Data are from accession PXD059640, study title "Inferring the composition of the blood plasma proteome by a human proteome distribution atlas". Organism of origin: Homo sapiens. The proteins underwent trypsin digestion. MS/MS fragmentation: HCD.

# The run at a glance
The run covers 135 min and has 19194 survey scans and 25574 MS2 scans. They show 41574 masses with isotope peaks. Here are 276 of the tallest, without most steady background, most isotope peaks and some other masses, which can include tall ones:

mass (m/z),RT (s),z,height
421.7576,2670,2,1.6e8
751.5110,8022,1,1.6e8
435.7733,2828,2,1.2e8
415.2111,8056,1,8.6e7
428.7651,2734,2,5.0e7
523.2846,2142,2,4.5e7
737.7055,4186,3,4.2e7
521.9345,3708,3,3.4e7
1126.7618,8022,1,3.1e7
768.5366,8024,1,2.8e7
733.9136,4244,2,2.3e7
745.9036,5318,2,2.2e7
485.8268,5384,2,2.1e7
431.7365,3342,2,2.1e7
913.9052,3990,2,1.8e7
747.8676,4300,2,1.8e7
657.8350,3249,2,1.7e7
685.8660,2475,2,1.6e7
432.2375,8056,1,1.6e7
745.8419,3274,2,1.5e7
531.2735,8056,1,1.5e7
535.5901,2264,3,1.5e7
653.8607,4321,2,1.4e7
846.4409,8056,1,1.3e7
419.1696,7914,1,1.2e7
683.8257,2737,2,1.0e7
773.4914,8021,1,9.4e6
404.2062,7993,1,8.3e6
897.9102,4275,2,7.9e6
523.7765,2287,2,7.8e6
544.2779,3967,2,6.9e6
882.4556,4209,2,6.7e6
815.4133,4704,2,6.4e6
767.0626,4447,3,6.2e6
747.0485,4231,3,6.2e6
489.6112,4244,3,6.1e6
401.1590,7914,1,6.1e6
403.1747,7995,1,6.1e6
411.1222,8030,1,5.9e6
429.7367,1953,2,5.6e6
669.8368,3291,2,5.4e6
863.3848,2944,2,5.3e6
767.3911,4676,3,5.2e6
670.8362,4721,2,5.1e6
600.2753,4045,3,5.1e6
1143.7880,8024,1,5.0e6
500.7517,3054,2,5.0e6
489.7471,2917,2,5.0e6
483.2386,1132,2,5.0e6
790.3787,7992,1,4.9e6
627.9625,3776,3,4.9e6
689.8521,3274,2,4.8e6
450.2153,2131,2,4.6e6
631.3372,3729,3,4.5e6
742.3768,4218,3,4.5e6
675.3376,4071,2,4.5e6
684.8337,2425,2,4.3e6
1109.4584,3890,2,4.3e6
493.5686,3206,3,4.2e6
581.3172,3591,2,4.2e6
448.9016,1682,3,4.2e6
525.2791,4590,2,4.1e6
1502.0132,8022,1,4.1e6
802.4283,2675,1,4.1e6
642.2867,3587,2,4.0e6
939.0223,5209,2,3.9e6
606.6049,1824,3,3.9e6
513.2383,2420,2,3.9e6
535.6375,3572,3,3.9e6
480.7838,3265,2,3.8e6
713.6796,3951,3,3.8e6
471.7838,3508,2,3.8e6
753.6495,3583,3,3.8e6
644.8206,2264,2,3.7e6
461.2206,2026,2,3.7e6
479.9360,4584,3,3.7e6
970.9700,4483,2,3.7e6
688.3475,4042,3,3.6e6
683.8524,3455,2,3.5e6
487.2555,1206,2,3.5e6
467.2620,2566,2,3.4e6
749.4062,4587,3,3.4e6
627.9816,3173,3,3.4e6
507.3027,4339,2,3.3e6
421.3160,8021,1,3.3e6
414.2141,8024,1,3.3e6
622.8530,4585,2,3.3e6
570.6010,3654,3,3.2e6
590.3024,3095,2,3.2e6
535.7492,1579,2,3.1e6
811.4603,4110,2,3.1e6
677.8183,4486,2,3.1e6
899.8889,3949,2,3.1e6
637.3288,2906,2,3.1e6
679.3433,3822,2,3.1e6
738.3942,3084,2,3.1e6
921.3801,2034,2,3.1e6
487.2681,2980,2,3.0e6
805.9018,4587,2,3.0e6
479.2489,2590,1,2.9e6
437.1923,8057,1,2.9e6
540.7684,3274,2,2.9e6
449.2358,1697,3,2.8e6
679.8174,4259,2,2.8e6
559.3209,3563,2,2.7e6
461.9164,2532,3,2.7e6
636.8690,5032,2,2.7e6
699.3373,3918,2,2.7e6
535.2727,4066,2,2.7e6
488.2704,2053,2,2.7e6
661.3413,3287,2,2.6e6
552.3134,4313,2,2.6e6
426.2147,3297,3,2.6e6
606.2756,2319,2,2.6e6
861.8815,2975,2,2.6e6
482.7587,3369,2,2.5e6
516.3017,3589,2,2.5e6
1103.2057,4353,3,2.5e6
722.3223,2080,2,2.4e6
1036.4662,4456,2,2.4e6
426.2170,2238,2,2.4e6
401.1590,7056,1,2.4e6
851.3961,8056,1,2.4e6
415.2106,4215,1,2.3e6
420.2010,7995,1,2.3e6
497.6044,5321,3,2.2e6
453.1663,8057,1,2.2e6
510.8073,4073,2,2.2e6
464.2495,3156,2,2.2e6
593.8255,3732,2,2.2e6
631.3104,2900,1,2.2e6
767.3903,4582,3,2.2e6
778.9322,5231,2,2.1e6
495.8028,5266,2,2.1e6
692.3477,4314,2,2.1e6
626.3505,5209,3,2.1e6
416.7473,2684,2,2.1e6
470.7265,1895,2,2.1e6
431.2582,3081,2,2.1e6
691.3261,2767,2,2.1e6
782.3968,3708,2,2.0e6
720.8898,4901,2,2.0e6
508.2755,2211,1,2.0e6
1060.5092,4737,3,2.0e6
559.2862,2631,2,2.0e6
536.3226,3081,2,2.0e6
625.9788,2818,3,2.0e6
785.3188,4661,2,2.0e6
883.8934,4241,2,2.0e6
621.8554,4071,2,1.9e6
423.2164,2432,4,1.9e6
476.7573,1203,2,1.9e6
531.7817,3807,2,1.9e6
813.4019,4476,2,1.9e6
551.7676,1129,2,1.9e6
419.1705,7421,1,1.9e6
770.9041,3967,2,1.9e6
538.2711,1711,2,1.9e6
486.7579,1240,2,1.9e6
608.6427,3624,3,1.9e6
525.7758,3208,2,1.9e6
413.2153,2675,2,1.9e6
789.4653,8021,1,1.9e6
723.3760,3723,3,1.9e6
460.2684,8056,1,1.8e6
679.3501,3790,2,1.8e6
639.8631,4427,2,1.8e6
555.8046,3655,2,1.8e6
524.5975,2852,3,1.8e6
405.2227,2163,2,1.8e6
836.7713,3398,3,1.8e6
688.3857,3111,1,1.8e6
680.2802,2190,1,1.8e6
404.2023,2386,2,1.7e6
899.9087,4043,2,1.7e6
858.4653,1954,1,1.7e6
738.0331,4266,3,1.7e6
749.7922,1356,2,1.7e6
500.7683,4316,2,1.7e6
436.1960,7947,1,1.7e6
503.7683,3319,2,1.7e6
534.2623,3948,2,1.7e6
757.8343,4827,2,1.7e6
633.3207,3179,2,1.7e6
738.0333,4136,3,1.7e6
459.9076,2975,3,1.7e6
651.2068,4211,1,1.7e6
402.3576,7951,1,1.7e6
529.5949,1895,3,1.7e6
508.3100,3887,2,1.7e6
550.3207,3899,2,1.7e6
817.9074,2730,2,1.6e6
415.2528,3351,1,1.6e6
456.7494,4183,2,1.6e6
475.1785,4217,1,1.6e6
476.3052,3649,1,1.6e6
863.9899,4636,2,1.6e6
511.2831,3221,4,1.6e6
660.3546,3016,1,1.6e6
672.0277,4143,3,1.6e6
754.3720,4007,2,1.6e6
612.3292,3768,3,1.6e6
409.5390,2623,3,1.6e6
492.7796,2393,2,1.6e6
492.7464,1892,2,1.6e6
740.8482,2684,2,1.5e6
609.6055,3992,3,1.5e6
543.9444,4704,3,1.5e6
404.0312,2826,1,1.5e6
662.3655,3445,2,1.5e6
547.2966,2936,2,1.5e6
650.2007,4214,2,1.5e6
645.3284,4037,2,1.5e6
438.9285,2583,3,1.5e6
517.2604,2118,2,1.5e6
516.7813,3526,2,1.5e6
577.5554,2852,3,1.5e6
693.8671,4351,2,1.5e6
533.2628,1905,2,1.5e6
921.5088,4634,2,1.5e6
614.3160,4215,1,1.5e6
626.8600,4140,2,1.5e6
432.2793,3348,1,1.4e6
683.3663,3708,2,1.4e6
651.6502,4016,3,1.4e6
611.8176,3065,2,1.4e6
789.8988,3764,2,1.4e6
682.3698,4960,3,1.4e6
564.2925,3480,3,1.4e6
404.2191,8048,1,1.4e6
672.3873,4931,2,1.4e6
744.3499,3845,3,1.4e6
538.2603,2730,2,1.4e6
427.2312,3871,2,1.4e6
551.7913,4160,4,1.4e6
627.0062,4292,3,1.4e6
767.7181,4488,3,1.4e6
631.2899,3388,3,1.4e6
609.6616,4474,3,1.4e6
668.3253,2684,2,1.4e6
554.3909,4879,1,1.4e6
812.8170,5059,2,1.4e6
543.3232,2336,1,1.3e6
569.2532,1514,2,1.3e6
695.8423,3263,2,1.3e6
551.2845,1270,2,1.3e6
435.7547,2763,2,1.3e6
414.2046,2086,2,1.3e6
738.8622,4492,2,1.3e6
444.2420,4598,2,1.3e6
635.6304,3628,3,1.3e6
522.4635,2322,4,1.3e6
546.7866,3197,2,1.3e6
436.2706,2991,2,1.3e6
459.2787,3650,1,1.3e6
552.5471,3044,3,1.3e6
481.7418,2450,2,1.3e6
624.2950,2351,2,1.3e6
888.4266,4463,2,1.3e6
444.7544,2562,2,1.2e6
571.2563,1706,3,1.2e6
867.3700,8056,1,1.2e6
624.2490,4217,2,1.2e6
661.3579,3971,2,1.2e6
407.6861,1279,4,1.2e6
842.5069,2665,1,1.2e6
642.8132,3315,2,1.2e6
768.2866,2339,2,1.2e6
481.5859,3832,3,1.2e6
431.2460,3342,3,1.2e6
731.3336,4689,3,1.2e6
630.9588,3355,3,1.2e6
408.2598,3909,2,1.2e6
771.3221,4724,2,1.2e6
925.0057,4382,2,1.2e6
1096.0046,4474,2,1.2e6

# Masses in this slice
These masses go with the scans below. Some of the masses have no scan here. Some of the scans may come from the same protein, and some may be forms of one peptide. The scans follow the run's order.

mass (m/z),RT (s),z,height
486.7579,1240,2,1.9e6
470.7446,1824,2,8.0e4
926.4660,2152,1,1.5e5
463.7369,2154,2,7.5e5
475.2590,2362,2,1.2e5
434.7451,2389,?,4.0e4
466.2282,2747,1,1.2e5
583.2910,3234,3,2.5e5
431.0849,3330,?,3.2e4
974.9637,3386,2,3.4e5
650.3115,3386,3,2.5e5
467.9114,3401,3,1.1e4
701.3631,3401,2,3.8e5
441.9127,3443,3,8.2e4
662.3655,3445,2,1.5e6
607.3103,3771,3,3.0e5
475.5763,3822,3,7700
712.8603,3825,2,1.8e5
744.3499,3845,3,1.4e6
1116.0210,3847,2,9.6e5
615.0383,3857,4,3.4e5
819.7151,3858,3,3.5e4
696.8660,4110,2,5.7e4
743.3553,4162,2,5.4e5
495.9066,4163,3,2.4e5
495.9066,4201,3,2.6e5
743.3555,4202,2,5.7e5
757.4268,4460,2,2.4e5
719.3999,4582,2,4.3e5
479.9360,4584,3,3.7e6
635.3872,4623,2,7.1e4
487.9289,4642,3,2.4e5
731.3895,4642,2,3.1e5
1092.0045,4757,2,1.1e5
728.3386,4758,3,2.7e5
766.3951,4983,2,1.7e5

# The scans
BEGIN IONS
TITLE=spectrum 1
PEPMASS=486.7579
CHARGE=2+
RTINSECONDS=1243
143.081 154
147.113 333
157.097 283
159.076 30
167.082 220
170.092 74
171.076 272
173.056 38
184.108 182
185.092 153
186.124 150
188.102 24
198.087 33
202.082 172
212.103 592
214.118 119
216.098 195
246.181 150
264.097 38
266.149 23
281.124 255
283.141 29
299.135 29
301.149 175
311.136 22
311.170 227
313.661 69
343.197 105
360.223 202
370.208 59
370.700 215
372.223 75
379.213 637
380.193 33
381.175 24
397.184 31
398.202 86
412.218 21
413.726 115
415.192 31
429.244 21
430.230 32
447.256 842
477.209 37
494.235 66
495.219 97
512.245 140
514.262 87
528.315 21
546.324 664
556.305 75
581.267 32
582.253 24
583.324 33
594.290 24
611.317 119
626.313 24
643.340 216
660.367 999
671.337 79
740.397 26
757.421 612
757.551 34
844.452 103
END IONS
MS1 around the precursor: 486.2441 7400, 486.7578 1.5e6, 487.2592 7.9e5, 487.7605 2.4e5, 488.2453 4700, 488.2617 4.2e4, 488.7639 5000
Peak assignments: y1+ = 147.11 | y2+ = 246.18 | y3+ = 360.22 | y4+ = 447.26 | y5+ = 546.32 | y6+ = 660.37 | y7+ = 757.42 | y7++ = 379.21 | y8+ = 844.45 | b3+ = 216.10 | y3-NH3+ = 343.20 | y4-H2O+ = 429.24 | y4-NH3+ = 430.23 | y5-H2O+ = 528.32 | y6-NH3+ = 643.34 | y7-NH3+ = 740.40 | y7-H2O++ = 370.21 | y7-NH3++ = 370.70 | y8-H2O++ = 413.73 | b3-H2O+ = 198.09 | a3+ = 188.10 | internal SP-CO = 157.10 | internal AS = 159.08 | internal SP-H2O = 167.08 | internal PN-CO = 184.11 | internal SP = 185.09 | internal NV-CO = 186.12 | internal SN = 202.08 | internal PN = 212.10 | internal NV = 214.12 | internal SPN-H2O = 281.12 | internal NVS-H2O = 283.14 | internal SPN = 299.14 | internal NVS = 301.15 | internal PNV = 311.17 | internal SPNV = 398.20 | internal NVSN = 415.19 | internal PNVSN = 512.25 | internal PNVSNV = 611.32
Ranked matches: {"GASPNVSNVK": "99%"}

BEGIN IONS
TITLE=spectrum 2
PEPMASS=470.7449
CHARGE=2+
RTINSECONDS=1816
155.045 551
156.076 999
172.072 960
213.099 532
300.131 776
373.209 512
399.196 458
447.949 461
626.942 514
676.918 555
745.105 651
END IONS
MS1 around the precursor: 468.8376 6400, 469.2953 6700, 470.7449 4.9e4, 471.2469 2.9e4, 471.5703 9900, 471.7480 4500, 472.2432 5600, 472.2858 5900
Peak assignments: y1+ = 156.08 | y2+ = 213.10 | y3+ = 300.13 | y4+ = 399.20 | b2+ = 172.07 | b2-NH3+ = 155.05
Ranked matches: {"GNVAVTVSGH": "99%"}

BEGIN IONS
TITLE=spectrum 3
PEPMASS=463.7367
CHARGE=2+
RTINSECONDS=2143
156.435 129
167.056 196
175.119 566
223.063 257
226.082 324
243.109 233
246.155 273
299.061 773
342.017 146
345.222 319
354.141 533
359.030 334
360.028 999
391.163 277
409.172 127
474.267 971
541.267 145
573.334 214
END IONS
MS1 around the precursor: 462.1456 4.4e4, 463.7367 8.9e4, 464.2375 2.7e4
Peak assignments: y1+ = 175.12 | y2+ = 246.16 | y3+ = 345.22 | y4+ = 474.27 | y5+ = 573.33 | b2+ = 226.08 | b3+ = 354.14 | internal NQ = 243.11
Ranked matches: {"(-17.03)-QNQVEVAR": "99%"}

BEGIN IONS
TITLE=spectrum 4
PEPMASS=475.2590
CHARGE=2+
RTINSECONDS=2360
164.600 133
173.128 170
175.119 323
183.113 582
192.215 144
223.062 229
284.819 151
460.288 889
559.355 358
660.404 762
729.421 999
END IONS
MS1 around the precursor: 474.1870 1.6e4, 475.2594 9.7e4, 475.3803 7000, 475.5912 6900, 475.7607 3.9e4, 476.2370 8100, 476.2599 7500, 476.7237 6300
Peak assignments: y1+ = 175.12 | y4+ = 460.29 | y5+ = 559.36 | y6+ = 660.40
Ranked matches: {"AM(+15.99)ATVTALR": "99%"}

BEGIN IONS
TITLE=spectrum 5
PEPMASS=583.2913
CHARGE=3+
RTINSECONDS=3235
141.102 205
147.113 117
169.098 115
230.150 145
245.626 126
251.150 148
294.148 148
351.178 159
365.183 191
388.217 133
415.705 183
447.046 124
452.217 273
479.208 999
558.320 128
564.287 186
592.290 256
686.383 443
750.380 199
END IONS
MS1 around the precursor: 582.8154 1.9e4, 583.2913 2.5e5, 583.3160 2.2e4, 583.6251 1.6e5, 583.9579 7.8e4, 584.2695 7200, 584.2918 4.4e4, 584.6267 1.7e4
Peak assignments: y1+ = 147.11 | y2+ = 294.15 | y3+ = 365.18 | y4+ = 452.22 | y8+ = 750.38 | b4+ = 479.21 | b5+ = 592.29 | b7++ = 415.71 | y2-CH4SO+ = 230.15 | y4-CH4SO+ = 388.22 | y6-CH4SO+ = 558.32 | y8-CH4SO+ = 686.38 | internal PA-CO = 141.10 | internal PA = 169.10 | internal HI = 251.15
Ranked matches: {"C(+39.99)VVHIHTPAGAAVSAM(+15.99)K": "70%"}

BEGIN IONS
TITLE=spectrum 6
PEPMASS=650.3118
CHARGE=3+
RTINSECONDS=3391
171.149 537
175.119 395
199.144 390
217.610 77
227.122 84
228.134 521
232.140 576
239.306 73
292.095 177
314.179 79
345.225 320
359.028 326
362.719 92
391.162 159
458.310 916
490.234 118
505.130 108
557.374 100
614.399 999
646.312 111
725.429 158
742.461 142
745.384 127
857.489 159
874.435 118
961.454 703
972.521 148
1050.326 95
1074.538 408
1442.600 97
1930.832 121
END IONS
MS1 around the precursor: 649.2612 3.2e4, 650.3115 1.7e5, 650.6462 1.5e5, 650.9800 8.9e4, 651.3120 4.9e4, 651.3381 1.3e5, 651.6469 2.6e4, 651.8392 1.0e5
Peak assignments: y1+ = 175.12 | y2+ = 232.14 | y3+ = 345.23 | y4+ = 458.31 | y5+ = 557.37 | y6+ = 614.40 | y7+ = 742.46 | y8+ = 857.49 | y9+ = 972.52 | b2+ = 199.14 | b5+ = 490.23 | y7-NH3+ = 725.43 | a2+ = 171.15 | internal SGM(+15.99) = 292.10 | internal VSGM(+15.99) = 391.16
Ranked matches: {"VVSGM(+15.99)VNC(+57.02)NDDQGVLLGR": "99%"}

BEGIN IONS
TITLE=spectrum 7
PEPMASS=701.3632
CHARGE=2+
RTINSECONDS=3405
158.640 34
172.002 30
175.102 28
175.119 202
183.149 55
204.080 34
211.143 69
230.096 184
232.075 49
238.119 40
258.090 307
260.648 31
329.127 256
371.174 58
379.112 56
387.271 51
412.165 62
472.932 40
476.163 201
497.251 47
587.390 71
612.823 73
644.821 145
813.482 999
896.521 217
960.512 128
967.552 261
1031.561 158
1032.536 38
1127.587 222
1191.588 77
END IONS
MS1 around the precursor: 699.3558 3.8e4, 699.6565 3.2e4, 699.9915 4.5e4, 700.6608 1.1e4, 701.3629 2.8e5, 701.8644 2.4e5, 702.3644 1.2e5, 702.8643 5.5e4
Peak assignments: y1+ = 175.12 | y3+ = 387.27 | y5+ = 587.39 | y7+ = 813.48 | y8+ = 960.51 | y9+ = 1031.56 | y10+ = 1191.59 | y11++ = 644.82 | b2+ = 211.14 | b3+ = 371.17 | y8-CH4SO+ = 896.52 | y9-CH4SO+ = 967.55 | y10-CH4SO+ = 1127.59 | y11-CH4SO++ = 612.82 | a2+ = 183.15 | internal C(+57.02)A-CO = 204.08 | internal PC(+57.02)-CO = 230.10 | internal C(+57.02)A = 232.08 | internal PC(+57.02) = 258.09 | internal PC(+57.02)A = 329.13 | internal C(+57.02)AM(+15.99) = 379.11 | internal PC(+57.02)AM(+15.99) = 476.16
Ranked matches: {"IPC(+57.02)AM(+15.99)PETVVIR": "99%"}

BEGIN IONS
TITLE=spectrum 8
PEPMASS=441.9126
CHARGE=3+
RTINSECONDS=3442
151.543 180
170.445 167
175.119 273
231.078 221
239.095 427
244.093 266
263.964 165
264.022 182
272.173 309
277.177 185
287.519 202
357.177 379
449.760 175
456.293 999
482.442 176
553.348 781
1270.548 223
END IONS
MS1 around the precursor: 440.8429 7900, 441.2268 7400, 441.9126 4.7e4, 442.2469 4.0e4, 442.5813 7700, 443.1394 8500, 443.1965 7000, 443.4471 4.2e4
Peak assignments: y1+ = 175.12 | y2+ = 272.17 | y4+ = 456.29 | y5+ = 553.35 | y5++ = 277.18 | b3+ = 357.18 | internal DQ = 244.09
Ranked matches: {"LDQVVESPAIPR": "90%"}

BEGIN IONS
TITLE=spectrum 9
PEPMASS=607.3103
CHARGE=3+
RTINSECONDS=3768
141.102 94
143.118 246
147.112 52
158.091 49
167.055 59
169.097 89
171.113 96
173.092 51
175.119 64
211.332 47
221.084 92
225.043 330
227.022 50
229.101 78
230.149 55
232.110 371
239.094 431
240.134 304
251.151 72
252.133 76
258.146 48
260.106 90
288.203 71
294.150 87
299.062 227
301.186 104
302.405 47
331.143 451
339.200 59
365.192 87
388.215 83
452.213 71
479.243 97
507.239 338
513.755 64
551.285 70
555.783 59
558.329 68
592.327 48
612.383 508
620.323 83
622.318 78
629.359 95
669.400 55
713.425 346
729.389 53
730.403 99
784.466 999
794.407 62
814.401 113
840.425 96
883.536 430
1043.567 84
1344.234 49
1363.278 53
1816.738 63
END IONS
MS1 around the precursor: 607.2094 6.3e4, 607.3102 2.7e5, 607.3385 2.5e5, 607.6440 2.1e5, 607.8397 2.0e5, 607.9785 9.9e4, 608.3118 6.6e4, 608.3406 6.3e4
Peak assignments: y1+ = 147.11 | y2+ = 294.15 | y3+ = 365.19 | y4+ = 452.21 | y5+ = 551.29 | y6+ = 622.32 | y8+ = 794.41 | b4+ = 507.24 | b5+ = 620.32 | b9++ = 513.76 | y2-CH4SO+ = 230.15 | y3-CH4SO+ = 301.19 | y4-CH4SO+ = 388.22 | y7-CH4SO+ = 629.36 | y8-CH4SO+ = 730.40 | b7-H2O+ = 840.43 | a2+ = 229.10 | a4+ = 479.24 | a5+ = 592.33
Ranked matches: {"C(+39.99)IIHLHTPATAAVSAM(+15.99)K": "35%"}

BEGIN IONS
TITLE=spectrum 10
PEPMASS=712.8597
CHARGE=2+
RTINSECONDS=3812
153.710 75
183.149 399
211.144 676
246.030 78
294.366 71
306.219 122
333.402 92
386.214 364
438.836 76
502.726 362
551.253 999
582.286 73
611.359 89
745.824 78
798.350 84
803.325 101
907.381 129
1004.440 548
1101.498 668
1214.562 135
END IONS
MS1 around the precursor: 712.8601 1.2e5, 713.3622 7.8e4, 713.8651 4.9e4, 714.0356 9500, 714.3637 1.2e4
Peak assignments: y3+ = 386.21 | y7+ = 907.38 | y8+ = 1004.44 | y8++ = 502.73 | y9+ = 1101.50 | y9++ = 551.25 | y10+ = 1214.56 | b2+ = 211.14 | y6-NH3+ = 803.33 | b3-H2O+ = 306.22 | a2+ = 183.15
Ranked matches: {"IPLPPSW(+31.99)TDNPR": "35%"}

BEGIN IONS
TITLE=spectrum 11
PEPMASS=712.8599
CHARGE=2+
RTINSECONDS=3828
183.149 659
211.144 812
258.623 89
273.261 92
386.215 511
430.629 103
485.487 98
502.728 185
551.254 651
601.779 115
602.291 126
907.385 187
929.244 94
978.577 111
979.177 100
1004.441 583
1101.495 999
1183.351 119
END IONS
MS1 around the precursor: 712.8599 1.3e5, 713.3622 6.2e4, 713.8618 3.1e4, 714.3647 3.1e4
Peak assignments: y3+ = 386.22 | y5+ = 602.29 | y7+ = 907.39 | y8+ = 1004.44 | y8++ = 502.73 | y9+ = 1101.50 | y9++ = 551.25 | b2+ = 211.14 | a2+ = 183.15
Ranked matches: {"IPLPPSW(+31.99)TDNPR": "90%"}

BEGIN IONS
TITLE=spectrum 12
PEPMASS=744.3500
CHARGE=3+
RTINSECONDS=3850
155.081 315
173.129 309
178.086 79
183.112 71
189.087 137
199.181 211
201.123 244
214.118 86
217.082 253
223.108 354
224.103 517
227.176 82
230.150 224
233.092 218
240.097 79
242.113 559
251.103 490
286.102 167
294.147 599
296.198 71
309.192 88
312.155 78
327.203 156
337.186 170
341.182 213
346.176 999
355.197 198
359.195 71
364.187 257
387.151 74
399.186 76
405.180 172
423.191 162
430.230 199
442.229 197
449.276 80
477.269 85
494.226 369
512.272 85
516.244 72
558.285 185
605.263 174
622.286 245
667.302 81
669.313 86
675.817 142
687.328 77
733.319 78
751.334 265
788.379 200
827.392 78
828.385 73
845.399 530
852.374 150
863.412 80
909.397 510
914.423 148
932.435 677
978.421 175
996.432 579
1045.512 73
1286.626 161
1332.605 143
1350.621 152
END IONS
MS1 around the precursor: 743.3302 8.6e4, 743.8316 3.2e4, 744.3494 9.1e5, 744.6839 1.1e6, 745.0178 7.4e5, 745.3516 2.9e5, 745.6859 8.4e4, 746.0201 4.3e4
Peak assignments: y2+ = 294.15 | y3+ = 423.19 | y4+ = 494.23 | y5+ = 622.29 | y6+ = 751.33 | y7+ = 852.37 | y8+ = 909.40 | y9+ = 996.43 | y13+ = 1350.62 | y13++ = 675.82 | b2+ = 251.10 | b3+ = 364.19 | b4+ = 477.27 | y2-CH4SO+ = 230.15 | y3-CH4SO+ = 359.20 | y3-H2O+ = 405.18 | y4-CH4SO+ = 430.23 | y5-CH4SO+ = 558.29 | y5-NH3+ = 605.26 | y6-CH4SO+ = 687.33 | y6-H2O+ = 733.32 | y7-CH4SO+ = 788.38 | y8-CH4SO+ = 845.40 | y9-CH4SO+ = 932.44 | y9-H2O+ = 978.42 | y10-CH4SO+ = 1045.51 | y13-CH4SO+ = 1286.63 | y13-H2O+ = 1332.61 | y13-NH3++ = 667.30 | b2-H2O+ = 233.09 | b3-H2O+ = 346.18 | b8-H2O+ = 863.41 | a2+ = 223.11 | a4+ = 449.28 | internal PG = 155.08 | internal SI-CO = 173.13 | internal SI-H2O = 183.11 | internal ST = 189.09 | internal IL-CO = 199.18 | internal SI = 201.12 | internal SE = 217.08 | internal PGS-H2O = 224.10 | internal IL = 227.18 | internal PGS = 242.11 | internal PGSL = 355.20 | internal PGSLS = 442.23
Ranked matches: {"YSILSESTPGSLSGTEQAEM(+15.99)K": "99%"}

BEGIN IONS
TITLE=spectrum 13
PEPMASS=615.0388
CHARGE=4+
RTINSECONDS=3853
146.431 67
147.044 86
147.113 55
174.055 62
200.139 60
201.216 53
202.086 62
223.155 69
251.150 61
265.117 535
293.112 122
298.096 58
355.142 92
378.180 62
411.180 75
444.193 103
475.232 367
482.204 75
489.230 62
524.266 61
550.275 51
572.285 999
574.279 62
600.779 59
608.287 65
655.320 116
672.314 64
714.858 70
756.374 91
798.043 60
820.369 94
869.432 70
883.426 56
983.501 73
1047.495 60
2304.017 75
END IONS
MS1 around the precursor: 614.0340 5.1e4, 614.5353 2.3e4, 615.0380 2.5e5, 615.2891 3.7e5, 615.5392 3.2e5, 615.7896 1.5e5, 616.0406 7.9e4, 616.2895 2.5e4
Peak assignments: y1+ = 147.11 | y3+ = 378.18 | y4+ = 475.23 | y5+ = 572.29 | y7+ = 820.37 | y9+ = 1047.50 | b2+ = 293.11 | b7++ = 444.19 | y2-H2O+ = 200.14 | y6-CH4SO+ = 655.32 | y7-CH4SO+ = 756.37 | y9-CH4SO+ = 983.50 | a2+ = 265.12 | internal HI-CO = 223.16 | internal HI = 251.15 | internal C(+57.02)H = 298.10 | internal PPC(+57.02) = 355.14 | internal LC(+57.02)H = 411.18 | internal HILC(+57.02) = 524.27
Ranked matches: {"YEDTQHILC(+57.02)HLNITM(+15.99)PPC(+57.02)AK": "90%"}

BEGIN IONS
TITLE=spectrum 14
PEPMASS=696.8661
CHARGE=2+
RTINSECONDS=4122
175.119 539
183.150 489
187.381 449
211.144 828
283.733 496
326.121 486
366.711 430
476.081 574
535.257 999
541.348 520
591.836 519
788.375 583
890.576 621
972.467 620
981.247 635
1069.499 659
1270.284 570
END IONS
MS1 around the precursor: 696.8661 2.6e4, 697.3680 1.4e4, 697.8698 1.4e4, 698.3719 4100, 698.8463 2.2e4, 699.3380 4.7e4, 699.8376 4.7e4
Relative to scan 11, this peptide measures about 31.99 Da lighter. Recurring here: that scan's b2+. Moved by the same mass, divided by the ion's charge: that scan's y8+ to 972.47, y9+ to 1069.50, y9++ to 535.26.
Peak assignments: y1+ = 175.12 | y6+ = 788.38 | y8+ = 972.47 | y9+ = 1069.50 | y9++ = 535.26 | b2+ = 211.14 | a2+ = 183.15
Ranked matches: {"IPLPPSWTDNPR": "90%"}

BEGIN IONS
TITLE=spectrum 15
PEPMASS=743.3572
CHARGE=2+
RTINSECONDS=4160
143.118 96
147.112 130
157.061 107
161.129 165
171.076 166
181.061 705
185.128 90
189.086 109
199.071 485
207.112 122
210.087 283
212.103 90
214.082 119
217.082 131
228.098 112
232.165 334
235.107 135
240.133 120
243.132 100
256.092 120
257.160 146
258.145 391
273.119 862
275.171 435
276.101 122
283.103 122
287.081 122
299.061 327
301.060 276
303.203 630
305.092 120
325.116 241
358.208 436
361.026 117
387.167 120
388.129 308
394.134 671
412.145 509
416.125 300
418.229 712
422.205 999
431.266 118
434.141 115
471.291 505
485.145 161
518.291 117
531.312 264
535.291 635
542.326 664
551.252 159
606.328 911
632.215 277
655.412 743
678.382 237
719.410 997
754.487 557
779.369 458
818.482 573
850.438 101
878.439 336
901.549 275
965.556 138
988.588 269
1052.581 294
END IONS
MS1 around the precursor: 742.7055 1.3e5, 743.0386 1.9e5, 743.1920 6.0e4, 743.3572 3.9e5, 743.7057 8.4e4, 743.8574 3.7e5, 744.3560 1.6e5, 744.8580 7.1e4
Peak assignments: y1+ = 147.11 | y2+ = 275.17 | y3+ = 422.21 | y4+ = 535.29 | y5+ = 606.33 | y6+ = 719.41 | y7+ = 818.48 | y8+ = 965.56 | y9+ = 1052.58 | b2+ = 217.08 | y2-H2O+ = 257.16 | y2-NH3+ = 258.15 | y3-CH4SO+ = 358.21 | y4-CH4SO+ = 471.29 | y5-CH4SO+ = 542.33 | y6-CH4SO+ = 655.41 | y7-CH4SO+ = 754.49 | y8-CH4SO+ = 901.55 | y9-CH4SO+ = 988.59 | b2-H2O+ = 199.07 | b3-H2O+ = 256.09 | b4-H2O+ = 416.13 | a2+ = 189.09 | internal SGC(+57.02)-H2O = 287.08 | internal SGC(+57.02) = 305.09 | internal FVLA = 431.27
Ranked matches: {"ESGC(+57.02)SFVLALM(+15.99)QK": "99%"}

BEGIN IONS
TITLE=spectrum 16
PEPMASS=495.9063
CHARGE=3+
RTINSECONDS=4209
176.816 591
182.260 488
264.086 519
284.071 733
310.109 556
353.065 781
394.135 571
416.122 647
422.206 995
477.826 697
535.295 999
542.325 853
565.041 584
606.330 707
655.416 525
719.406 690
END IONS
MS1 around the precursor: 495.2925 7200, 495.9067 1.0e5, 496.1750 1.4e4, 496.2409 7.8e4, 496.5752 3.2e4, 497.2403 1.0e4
The same neutral mass as scan 15, at another charge. Recurring here: that scan's y3+, y4+, y5+ and y6+.
Peak assignments: y3+ = 422.21 | y4+ = 535.30 | y5+ = 606.33 | y6+ = 719.41 | y6-CH4SO+ = 655.42 | b4-H2O+ = 416.12
Ranked matches: {"ESGC(+57.02)SFVLALM(+15.99)QK": "90%"}

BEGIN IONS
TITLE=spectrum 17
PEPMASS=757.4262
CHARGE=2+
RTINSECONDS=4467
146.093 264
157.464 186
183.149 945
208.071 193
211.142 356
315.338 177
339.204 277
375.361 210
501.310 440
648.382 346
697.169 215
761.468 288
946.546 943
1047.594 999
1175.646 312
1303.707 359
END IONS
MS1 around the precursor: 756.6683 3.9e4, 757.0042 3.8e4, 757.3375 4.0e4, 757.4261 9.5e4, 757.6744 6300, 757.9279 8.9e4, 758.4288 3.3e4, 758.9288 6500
Peak assignments: y11+ = 1175.65 | y12+ = 1303.71 | b2+ = 211.14 | b3+ = 339.20 | a2+ = 183.15
Ranked matches: {"LPQPPEVGPQPARK": "60%"}

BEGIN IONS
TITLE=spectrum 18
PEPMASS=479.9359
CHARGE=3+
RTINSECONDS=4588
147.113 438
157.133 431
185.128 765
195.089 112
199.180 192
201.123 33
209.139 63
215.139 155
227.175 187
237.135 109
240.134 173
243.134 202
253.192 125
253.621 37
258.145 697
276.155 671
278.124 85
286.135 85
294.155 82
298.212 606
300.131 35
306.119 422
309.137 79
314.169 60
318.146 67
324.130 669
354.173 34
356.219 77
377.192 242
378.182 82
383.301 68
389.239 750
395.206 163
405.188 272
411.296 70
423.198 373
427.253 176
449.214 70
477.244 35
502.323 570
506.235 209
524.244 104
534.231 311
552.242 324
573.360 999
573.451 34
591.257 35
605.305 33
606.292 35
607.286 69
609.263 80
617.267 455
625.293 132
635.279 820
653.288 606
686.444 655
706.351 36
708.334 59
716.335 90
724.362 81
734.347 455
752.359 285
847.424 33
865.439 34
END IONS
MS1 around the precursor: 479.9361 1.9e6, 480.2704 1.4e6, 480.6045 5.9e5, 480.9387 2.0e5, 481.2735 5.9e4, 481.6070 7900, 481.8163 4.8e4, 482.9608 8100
Peak assignments: y1+ = 147.11 | y2+ = 276.16 | y3+ = 389.24 | y4+ = 502.32 | y5+ = 573.36 | y6+ = 686.44 | b3+ = 324.13 | b4+ = 423.20 | b5+ = 552.24 | b6+ = 653.29 | b7+ = 752.36 | b8+ = 865.44 | y2-H2O+ = 258.15 | b3-H2O+ = 306.12 | b4-H2O+ = 405.19 | b5-H2O+ = 534.23 | b6-H2O+ = 635.28 | b6-H2O++ = 318.15 | b7-H2O+ = 734.35 | b8-H2O+ = 847.42 | a4+ = 395.21 | a5+ = 524.24 | a6+ = 625.29 | a7+ = 724.36 | internal LA-CO = 157.13 | internal LA = 185.13 | internal GH = 195.09 | internal LL-CO = 199.18 | internal TV = 201.12 | internal HV-CO = 209.14 | internal LE-CO = 215.14 | internal LL = 227.18 | internal HV = 237.14 | internal LE = 243.13 | internal GHV = 294.16 | internal LAL = 298.21 | internal LLE = 356.22 | internal LALL = 411.30 | internal ALLE = 427.25
Ranked matches: {"EGHVETVLALLEK": "99%"}

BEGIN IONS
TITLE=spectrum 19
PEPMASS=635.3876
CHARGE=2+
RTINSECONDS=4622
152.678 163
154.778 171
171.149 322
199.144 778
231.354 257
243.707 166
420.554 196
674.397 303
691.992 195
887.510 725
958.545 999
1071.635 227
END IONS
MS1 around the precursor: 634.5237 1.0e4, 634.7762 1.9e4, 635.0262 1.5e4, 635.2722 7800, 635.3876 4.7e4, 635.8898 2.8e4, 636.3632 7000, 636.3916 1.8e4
Peak assignments: y6+ = 674.40 | y9+ = 887.51 | y10+ = 958.55 | y11+ = 1071.64 | b2+ = 199.14 | a2+ = 171.15
Ranked matches: {"VVLAGGVAPALFR": "90%"}

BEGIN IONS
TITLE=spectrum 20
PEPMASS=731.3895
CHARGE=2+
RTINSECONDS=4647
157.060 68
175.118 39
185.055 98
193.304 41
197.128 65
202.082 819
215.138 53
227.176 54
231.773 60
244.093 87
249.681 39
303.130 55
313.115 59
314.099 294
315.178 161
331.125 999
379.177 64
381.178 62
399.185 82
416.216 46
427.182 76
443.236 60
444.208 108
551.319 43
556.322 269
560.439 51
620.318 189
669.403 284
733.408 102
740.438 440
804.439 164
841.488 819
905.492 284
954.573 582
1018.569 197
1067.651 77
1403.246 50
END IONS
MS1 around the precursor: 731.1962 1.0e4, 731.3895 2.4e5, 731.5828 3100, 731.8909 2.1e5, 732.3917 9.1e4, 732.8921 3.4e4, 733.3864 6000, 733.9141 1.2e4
Peak assignments: y1+ = 175.12 | y3+ = 379.18 | y5+ = 620.32 | y6+ = 733.41 | y7+ = 804.44 | y8+ = 905.49 | y9+ = 1018.57 | b2+ = 202.08 | b3+ = 331.13 | b4+ = 444.21 | y3-CH4SO+ = 315.18 | y4-CH4SO+ = 443.24 | y5-CH4SO+ = 556.32 | y6-CH4SO+ = 669.40 | y7-CH4SO+ = 740.44 | y8-CH4SO+ = 841.49 | y9-CH4SO+ = 954.57 | y10-CH4SO+ = 1067.65 | b2-NH3+ = 185.06 | b3-H2O+ = 313.12 | b3-NH3+ = 314.10 | b4-NH3+ = 427.18 | a3+ = 303.13 | a4+ = 416.22 | internal LT-H2O = 197.13 | internal LT = 215.14 | internal IL = 227.18 | internal NE = 244.09
Ranked matches: {"SNEILTAIIQGM(+15.99)R": "99%"}

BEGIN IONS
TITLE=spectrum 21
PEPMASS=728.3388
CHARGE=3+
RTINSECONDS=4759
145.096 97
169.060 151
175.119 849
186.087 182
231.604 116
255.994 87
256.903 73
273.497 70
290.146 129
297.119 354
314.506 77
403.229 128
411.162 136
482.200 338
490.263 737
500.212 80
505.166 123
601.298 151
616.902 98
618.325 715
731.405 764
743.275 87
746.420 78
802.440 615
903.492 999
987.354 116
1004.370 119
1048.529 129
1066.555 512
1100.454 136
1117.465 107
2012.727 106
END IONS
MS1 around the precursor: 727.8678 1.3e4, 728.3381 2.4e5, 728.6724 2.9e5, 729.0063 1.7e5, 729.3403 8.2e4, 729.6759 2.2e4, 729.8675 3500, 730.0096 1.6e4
Peak assignments: y1+ = 175.12 | y2+ = 290.15 | y3+ = 403.23 | y4+ = 490.26 | y5+ = 618.33 | y6+ = 731.41 | y7+ = 802.44 | y8+ = 903.49 | y9+ = 1066.56 | b5+ = 500.21 | b9+ = 1004.37 | b10+ = 1117.47 | y5-NH3+ = 601.30 | y9-H2O+ = 1048.53 | b2-H2O+ = 169.06 | b3-H2O+ = 297.12 | b4-H2O+ = 411.16 | b5-H2O+ = 482.20 | b7-H2O+ = 743.28 | b9-NH3+ = 987.35 | internal GQ = 186.09
Ranked matches: {"EGQNANM(+15.99)ENLYTALQSIDR": "99%"}

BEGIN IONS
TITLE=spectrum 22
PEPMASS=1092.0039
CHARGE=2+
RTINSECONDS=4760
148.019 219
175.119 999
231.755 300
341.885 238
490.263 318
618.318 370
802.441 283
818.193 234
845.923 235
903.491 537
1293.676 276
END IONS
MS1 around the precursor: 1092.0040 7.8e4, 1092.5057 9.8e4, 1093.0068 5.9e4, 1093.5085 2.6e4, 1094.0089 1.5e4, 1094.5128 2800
The same neutral mass as scan 21, in a different charge state and at about the same time. Shared peaks include scan 21's y1+, y4+, y5+, y7+ and y8+.
Peak assignments: y1+ = 175.12 | y4+ = 490.26 | y5+ = 618.32 | y7+ = 802.44 | y8+ = 903.49 | y11+ = 1293.68
Ranked matches: {"EGQNANM(+15.99)ENLYTALQSIDR": "90%"}

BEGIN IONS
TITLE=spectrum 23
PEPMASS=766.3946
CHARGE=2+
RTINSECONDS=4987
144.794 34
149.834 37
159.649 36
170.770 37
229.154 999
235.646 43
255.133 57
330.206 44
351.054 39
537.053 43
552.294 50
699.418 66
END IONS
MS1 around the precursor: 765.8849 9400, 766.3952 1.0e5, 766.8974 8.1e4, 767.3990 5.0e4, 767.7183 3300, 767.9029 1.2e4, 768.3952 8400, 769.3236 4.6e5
Peak assignments: y2+ = 229.15 | y3+ = 330.21
Ranked matches: {"TGASIDAVTESGLTPL": "60%"}

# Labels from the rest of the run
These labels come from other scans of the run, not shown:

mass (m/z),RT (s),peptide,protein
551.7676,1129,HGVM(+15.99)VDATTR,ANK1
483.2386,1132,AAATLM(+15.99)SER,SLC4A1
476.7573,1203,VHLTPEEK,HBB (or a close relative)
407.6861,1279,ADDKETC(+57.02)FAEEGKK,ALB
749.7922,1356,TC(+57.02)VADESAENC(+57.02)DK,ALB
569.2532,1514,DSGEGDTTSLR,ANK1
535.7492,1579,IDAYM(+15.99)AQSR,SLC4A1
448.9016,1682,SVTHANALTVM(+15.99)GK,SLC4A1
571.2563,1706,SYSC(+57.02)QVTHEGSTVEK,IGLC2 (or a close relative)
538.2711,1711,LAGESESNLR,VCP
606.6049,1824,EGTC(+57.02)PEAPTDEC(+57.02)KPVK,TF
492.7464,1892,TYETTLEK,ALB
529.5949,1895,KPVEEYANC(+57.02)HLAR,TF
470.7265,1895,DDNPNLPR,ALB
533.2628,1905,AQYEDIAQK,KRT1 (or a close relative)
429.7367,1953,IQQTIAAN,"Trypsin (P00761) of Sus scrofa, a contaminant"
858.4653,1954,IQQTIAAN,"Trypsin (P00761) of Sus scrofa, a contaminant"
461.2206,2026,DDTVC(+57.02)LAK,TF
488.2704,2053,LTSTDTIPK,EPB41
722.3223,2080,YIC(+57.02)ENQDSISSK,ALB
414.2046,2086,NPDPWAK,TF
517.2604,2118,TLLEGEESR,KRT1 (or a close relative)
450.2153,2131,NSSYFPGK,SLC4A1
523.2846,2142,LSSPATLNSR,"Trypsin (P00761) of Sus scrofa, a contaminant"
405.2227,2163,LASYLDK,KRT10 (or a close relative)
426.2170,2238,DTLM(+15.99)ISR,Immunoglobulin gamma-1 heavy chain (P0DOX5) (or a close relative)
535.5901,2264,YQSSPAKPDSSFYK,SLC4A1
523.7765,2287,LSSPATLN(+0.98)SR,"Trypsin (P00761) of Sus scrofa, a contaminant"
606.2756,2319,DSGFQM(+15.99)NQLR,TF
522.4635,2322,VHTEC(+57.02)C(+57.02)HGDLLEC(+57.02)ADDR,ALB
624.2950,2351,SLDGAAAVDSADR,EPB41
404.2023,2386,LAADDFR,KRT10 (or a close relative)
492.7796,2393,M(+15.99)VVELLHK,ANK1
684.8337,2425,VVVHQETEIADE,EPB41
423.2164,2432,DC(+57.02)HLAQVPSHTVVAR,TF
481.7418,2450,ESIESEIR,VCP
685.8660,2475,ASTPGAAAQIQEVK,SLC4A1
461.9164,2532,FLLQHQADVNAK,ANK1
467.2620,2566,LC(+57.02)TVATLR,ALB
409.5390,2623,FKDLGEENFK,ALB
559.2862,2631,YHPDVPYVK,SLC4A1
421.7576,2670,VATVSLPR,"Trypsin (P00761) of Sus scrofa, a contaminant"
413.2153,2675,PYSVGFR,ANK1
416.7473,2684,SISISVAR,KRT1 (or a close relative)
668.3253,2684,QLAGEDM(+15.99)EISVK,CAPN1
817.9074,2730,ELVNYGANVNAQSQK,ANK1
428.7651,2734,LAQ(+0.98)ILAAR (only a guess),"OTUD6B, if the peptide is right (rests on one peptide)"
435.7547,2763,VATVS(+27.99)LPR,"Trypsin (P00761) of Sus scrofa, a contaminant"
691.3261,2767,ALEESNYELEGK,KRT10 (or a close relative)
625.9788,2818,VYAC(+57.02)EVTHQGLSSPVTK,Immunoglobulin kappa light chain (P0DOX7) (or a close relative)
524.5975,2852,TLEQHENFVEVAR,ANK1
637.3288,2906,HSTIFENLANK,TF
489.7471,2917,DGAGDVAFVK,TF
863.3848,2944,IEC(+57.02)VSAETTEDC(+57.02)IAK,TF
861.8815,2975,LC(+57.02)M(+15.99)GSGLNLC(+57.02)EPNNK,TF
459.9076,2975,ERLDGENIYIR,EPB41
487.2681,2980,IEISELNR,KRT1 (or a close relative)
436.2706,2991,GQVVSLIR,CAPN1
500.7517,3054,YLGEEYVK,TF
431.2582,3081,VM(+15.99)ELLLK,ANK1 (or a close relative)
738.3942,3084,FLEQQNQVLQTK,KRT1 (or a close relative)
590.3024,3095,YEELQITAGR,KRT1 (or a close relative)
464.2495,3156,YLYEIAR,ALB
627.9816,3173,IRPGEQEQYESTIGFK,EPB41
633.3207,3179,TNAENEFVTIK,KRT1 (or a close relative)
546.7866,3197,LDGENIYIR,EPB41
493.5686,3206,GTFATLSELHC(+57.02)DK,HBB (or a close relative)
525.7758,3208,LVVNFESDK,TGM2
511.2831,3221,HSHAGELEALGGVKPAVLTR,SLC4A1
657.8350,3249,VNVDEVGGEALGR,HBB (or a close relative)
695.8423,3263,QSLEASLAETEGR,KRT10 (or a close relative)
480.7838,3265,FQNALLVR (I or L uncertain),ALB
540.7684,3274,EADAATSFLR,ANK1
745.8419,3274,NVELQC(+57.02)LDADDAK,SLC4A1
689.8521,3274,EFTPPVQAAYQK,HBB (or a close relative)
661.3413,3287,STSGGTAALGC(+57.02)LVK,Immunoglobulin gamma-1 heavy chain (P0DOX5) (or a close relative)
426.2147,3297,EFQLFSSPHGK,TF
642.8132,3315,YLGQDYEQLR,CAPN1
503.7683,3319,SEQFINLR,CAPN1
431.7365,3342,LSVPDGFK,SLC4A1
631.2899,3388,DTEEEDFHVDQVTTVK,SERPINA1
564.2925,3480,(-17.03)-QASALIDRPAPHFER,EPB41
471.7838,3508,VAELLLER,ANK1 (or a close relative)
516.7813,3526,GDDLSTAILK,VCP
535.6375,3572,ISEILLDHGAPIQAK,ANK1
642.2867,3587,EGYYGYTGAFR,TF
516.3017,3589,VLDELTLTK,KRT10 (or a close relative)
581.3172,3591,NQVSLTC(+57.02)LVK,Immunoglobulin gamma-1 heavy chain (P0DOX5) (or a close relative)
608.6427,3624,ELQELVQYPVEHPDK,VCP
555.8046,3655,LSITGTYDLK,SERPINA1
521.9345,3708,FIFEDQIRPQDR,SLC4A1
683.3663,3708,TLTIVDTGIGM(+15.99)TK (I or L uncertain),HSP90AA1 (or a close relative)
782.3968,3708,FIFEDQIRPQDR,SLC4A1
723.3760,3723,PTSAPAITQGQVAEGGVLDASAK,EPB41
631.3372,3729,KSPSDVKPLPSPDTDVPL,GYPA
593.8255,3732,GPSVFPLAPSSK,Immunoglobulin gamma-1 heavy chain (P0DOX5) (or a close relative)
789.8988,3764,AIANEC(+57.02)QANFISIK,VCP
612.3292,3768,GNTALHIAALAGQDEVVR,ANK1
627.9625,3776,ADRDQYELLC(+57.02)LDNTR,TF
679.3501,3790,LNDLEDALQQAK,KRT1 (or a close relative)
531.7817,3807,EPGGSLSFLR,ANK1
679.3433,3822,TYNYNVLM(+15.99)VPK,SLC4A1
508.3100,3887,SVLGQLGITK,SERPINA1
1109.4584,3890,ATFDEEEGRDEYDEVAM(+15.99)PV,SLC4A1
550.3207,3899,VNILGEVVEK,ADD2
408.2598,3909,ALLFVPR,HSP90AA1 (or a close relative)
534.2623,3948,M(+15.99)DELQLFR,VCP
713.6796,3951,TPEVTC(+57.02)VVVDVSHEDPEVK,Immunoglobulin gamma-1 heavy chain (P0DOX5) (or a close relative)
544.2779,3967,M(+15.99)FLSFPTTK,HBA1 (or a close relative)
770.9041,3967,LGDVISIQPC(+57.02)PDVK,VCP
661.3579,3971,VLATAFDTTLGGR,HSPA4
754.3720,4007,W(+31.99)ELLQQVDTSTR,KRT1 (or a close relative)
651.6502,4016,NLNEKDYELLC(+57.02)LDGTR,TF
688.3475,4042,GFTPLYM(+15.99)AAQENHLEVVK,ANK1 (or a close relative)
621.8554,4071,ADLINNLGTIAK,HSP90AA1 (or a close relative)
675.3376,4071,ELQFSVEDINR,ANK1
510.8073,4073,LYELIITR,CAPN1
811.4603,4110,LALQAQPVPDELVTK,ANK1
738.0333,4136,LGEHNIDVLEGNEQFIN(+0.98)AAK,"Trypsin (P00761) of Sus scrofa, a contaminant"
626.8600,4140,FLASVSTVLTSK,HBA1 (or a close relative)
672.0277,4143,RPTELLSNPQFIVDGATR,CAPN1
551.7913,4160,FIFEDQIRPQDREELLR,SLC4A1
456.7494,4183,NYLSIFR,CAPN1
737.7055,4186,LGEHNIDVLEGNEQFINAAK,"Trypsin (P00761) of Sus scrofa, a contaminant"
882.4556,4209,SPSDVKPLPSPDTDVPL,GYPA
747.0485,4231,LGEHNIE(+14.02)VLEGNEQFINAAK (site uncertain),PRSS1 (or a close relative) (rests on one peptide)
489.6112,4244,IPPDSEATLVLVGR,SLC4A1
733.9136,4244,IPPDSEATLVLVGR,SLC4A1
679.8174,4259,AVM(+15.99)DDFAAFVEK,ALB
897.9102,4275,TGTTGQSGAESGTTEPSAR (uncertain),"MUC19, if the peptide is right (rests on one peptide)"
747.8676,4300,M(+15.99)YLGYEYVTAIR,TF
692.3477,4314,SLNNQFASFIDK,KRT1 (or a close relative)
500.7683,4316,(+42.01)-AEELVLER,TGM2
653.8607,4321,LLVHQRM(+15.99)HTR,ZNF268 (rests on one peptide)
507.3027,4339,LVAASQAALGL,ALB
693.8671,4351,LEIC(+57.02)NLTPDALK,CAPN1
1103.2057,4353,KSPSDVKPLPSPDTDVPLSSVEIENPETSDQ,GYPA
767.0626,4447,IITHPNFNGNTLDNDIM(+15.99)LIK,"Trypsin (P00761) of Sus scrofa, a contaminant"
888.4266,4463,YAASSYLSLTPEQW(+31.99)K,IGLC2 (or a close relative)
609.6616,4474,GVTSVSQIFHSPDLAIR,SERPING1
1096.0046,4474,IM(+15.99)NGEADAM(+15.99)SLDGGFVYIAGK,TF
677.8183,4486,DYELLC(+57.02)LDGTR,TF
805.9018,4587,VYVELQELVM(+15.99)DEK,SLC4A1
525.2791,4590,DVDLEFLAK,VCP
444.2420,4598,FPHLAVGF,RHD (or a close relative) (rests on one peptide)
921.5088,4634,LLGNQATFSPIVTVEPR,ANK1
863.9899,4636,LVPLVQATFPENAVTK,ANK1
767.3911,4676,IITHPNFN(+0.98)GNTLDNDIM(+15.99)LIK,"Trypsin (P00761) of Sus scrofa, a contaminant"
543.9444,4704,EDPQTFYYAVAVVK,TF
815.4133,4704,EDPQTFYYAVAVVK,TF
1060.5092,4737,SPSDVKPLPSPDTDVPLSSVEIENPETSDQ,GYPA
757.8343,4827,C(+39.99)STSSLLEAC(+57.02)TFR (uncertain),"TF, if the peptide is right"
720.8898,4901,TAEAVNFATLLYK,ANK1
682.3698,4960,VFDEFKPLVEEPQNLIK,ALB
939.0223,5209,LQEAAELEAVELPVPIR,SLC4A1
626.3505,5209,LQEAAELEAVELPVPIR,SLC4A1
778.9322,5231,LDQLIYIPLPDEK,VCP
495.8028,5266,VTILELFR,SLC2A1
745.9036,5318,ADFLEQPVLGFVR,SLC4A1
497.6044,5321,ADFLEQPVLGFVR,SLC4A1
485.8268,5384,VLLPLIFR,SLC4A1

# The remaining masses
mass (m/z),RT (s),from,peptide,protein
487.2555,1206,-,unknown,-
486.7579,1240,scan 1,GASPNVSNVK,ANK1
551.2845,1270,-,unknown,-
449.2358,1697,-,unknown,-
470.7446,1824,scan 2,GNVAVTVSGH,PLG
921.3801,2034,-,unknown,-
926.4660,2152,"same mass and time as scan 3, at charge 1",(-17.03)-QNQVEVAR,ANK1
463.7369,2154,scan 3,(-17.03)-QNQVEVAR,ANK1
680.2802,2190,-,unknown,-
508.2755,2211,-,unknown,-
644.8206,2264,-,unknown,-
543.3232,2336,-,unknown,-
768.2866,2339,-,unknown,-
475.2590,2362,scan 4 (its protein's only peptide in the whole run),AM(+15.99)ATVTALR,ALDOA (or a close relative) (rests on one peptide)
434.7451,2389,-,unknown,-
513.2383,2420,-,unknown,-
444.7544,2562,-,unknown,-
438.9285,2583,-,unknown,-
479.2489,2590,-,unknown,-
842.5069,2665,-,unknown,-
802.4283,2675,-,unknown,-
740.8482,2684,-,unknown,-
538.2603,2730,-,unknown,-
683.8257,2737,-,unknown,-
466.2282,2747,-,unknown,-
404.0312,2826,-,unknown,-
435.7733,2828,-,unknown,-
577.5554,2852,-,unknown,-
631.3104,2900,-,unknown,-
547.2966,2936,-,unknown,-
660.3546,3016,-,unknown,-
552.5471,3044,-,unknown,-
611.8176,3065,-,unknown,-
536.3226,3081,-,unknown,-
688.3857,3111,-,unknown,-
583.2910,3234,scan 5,C(+39.99)VVHIHTPAGAAVSAM(+15.99)K (uncertain),"ADD1, if the peptide is right"
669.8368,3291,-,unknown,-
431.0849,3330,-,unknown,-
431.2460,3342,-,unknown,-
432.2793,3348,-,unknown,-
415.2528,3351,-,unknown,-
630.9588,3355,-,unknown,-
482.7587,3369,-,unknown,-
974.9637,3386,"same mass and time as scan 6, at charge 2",VVSGM(+15.99)VNC(+57.02)NDDQGVLLGR,TGM2
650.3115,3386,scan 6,VVSGM(+15.99)VNC(+57.02)NDDQGVLLGR,TGM2
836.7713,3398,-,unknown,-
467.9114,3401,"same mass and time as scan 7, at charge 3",IPC(+57.02)AM(+15.99)PETVVIR,ANK1
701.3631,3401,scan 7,IPC(+57.02)AM(+15.99)PETVVIR,ANK1
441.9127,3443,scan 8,LDQVVESPAIPR,ANK1
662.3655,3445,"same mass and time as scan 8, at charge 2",LDQVVESPAIPR,ANK1
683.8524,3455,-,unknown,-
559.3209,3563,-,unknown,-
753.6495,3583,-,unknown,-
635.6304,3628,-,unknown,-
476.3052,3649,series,"likely an ethoxylated polymer, in a series with steps of C2H4O",-
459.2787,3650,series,"likely an ethoxylated polymer, in a series with steps of C2H4O",-
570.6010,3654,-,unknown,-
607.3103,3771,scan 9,C(+39.99)IIHLHTPATAAVSAM(+15.99)K (only a guess),"ADD2, if the peptide is right"
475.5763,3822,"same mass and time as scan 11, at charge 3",IPLPPSW(+31.99)TDNPR,ANK1
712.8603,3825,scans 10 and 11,IPLPPSW(+31.99)TDNPR,ANK1
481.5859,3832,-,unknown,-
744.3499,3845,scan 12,YSILSESTPGSLSGTEQAEM(+15.99)K,ANK1
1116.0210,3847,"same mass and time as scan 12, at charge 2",YSILSESTPGSLSGTEQAEM(+15.99)K,ANK1
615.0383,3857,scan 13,YEDTQHILC(+57.02)HLNITM(+15.99)PPC(+57.02)AK,ANK1
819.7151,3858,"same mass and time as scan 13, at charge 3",YEDTQHILC(+57.02)HLNITM(+15.99)PPC(+57.02)AK,ANK1
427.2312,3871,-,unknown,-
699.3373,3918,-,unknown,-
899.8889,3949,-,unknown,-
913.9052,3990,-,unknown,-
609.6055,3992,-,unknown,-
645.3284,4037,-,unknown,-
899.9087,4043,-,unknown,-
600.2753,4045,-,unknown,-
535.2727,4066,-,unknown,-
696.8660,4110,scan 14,IPLPPSWTDNPR,ANK1
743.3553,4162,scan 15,ESGC(+57.02)SFVLALM(+15.99)QK,CAPN1
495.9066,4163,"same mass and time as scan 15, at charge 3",ESGC(+57.02)SFVLALM(+15.99)QK,CAPN1
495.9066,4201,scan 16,ESGC(+57.02)SFVLALM(+15.99)QK,CAPN1
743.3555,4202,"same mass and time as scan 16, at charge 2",ESGC(+57.02)SFVLALM(+15.99)QK,CAPN1
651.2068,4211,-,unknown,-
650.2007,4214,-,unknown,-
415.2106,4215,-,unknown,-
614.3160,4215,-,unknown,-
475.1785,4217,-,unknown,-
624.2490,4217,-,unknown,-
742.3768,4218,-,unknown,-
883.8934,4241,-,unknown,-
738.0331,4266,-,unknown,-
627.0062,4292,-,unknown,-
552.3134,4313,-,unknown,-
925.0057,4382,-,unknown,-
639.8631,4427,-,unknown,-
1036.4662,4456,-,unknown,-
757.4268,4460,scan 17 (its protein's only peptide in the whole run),LPQPPEVGPQPARK (uncertain),"RBM33, if the peptide is right (rests on one peptide)"
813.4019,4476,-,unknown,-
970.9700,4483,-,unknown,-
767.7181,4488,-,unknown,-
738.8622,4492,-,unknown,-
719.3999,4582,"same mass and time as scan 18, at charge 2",EGHVETVLALLEK,ANK1
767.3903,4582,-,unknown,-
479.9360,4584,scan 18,EGHVETVLALLEK,ANK1
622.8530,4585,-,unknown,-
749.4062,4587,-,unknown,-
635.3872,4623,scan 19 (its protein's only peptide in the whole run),VVLAGGVAPALFR,FERMT3 (rests on one peptide)
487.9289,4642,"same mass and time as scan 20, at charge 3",SNEILTAIIQGM(+15.99)R,KPNB1
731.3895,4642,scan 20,SNEILTAIIQGM(+15.99)R,KPNB1
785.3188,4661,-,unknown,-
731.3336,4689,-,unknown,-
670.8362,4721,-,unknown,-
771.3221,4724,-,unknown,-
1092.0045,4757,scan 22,EGQNANM(+15.99)ENLYTALQSIDR,ANK1
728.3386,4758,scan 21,EGQNANM(+15.99)ENLYTALQSIDR,ANK1
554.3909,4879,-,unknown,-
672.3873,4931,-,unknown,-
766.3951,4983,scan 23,TGASIDAVTESGLTPL (uncertain),"ANK1, if the peptide is right"
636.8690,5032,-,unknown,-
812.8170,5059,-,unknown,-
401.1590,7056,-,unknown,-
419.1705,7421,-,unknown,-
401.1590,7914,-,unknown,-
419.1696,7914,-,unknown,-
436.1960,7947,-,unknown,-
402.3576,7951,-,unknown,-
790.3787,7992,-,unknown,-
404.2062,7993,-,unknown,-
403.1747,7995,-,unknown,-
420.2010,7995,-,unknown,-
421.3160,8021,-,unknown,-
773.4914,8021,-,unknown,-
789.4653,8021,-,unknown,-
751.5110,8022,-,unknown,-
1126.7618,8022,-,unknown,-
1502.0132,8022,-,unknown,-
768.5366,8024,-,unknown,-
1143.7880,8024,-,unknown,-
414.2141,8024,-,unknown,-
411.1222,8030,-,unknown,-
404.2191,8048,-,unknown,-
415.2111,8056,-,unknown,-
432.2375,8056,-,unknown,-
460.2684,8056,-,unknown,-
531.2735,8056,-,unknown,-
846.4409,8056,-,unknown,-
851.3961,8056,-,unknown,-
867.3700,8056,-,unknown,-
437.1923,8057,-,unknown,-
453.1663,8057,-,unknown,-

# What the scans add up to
- Scans 1, 3, 7, 8, 11, 12, 13, 14, 18, 21 and 22: 9 peptides of Ankyrin-1 (ANK1, P16157). These scans cover residues 427-436, 513-525, 612-619, 850-873, 1149-1160, 1349-1368, 1386-1406 and 1458-1476 of its 1881 residues. Scans 10 and 23 may belong here too.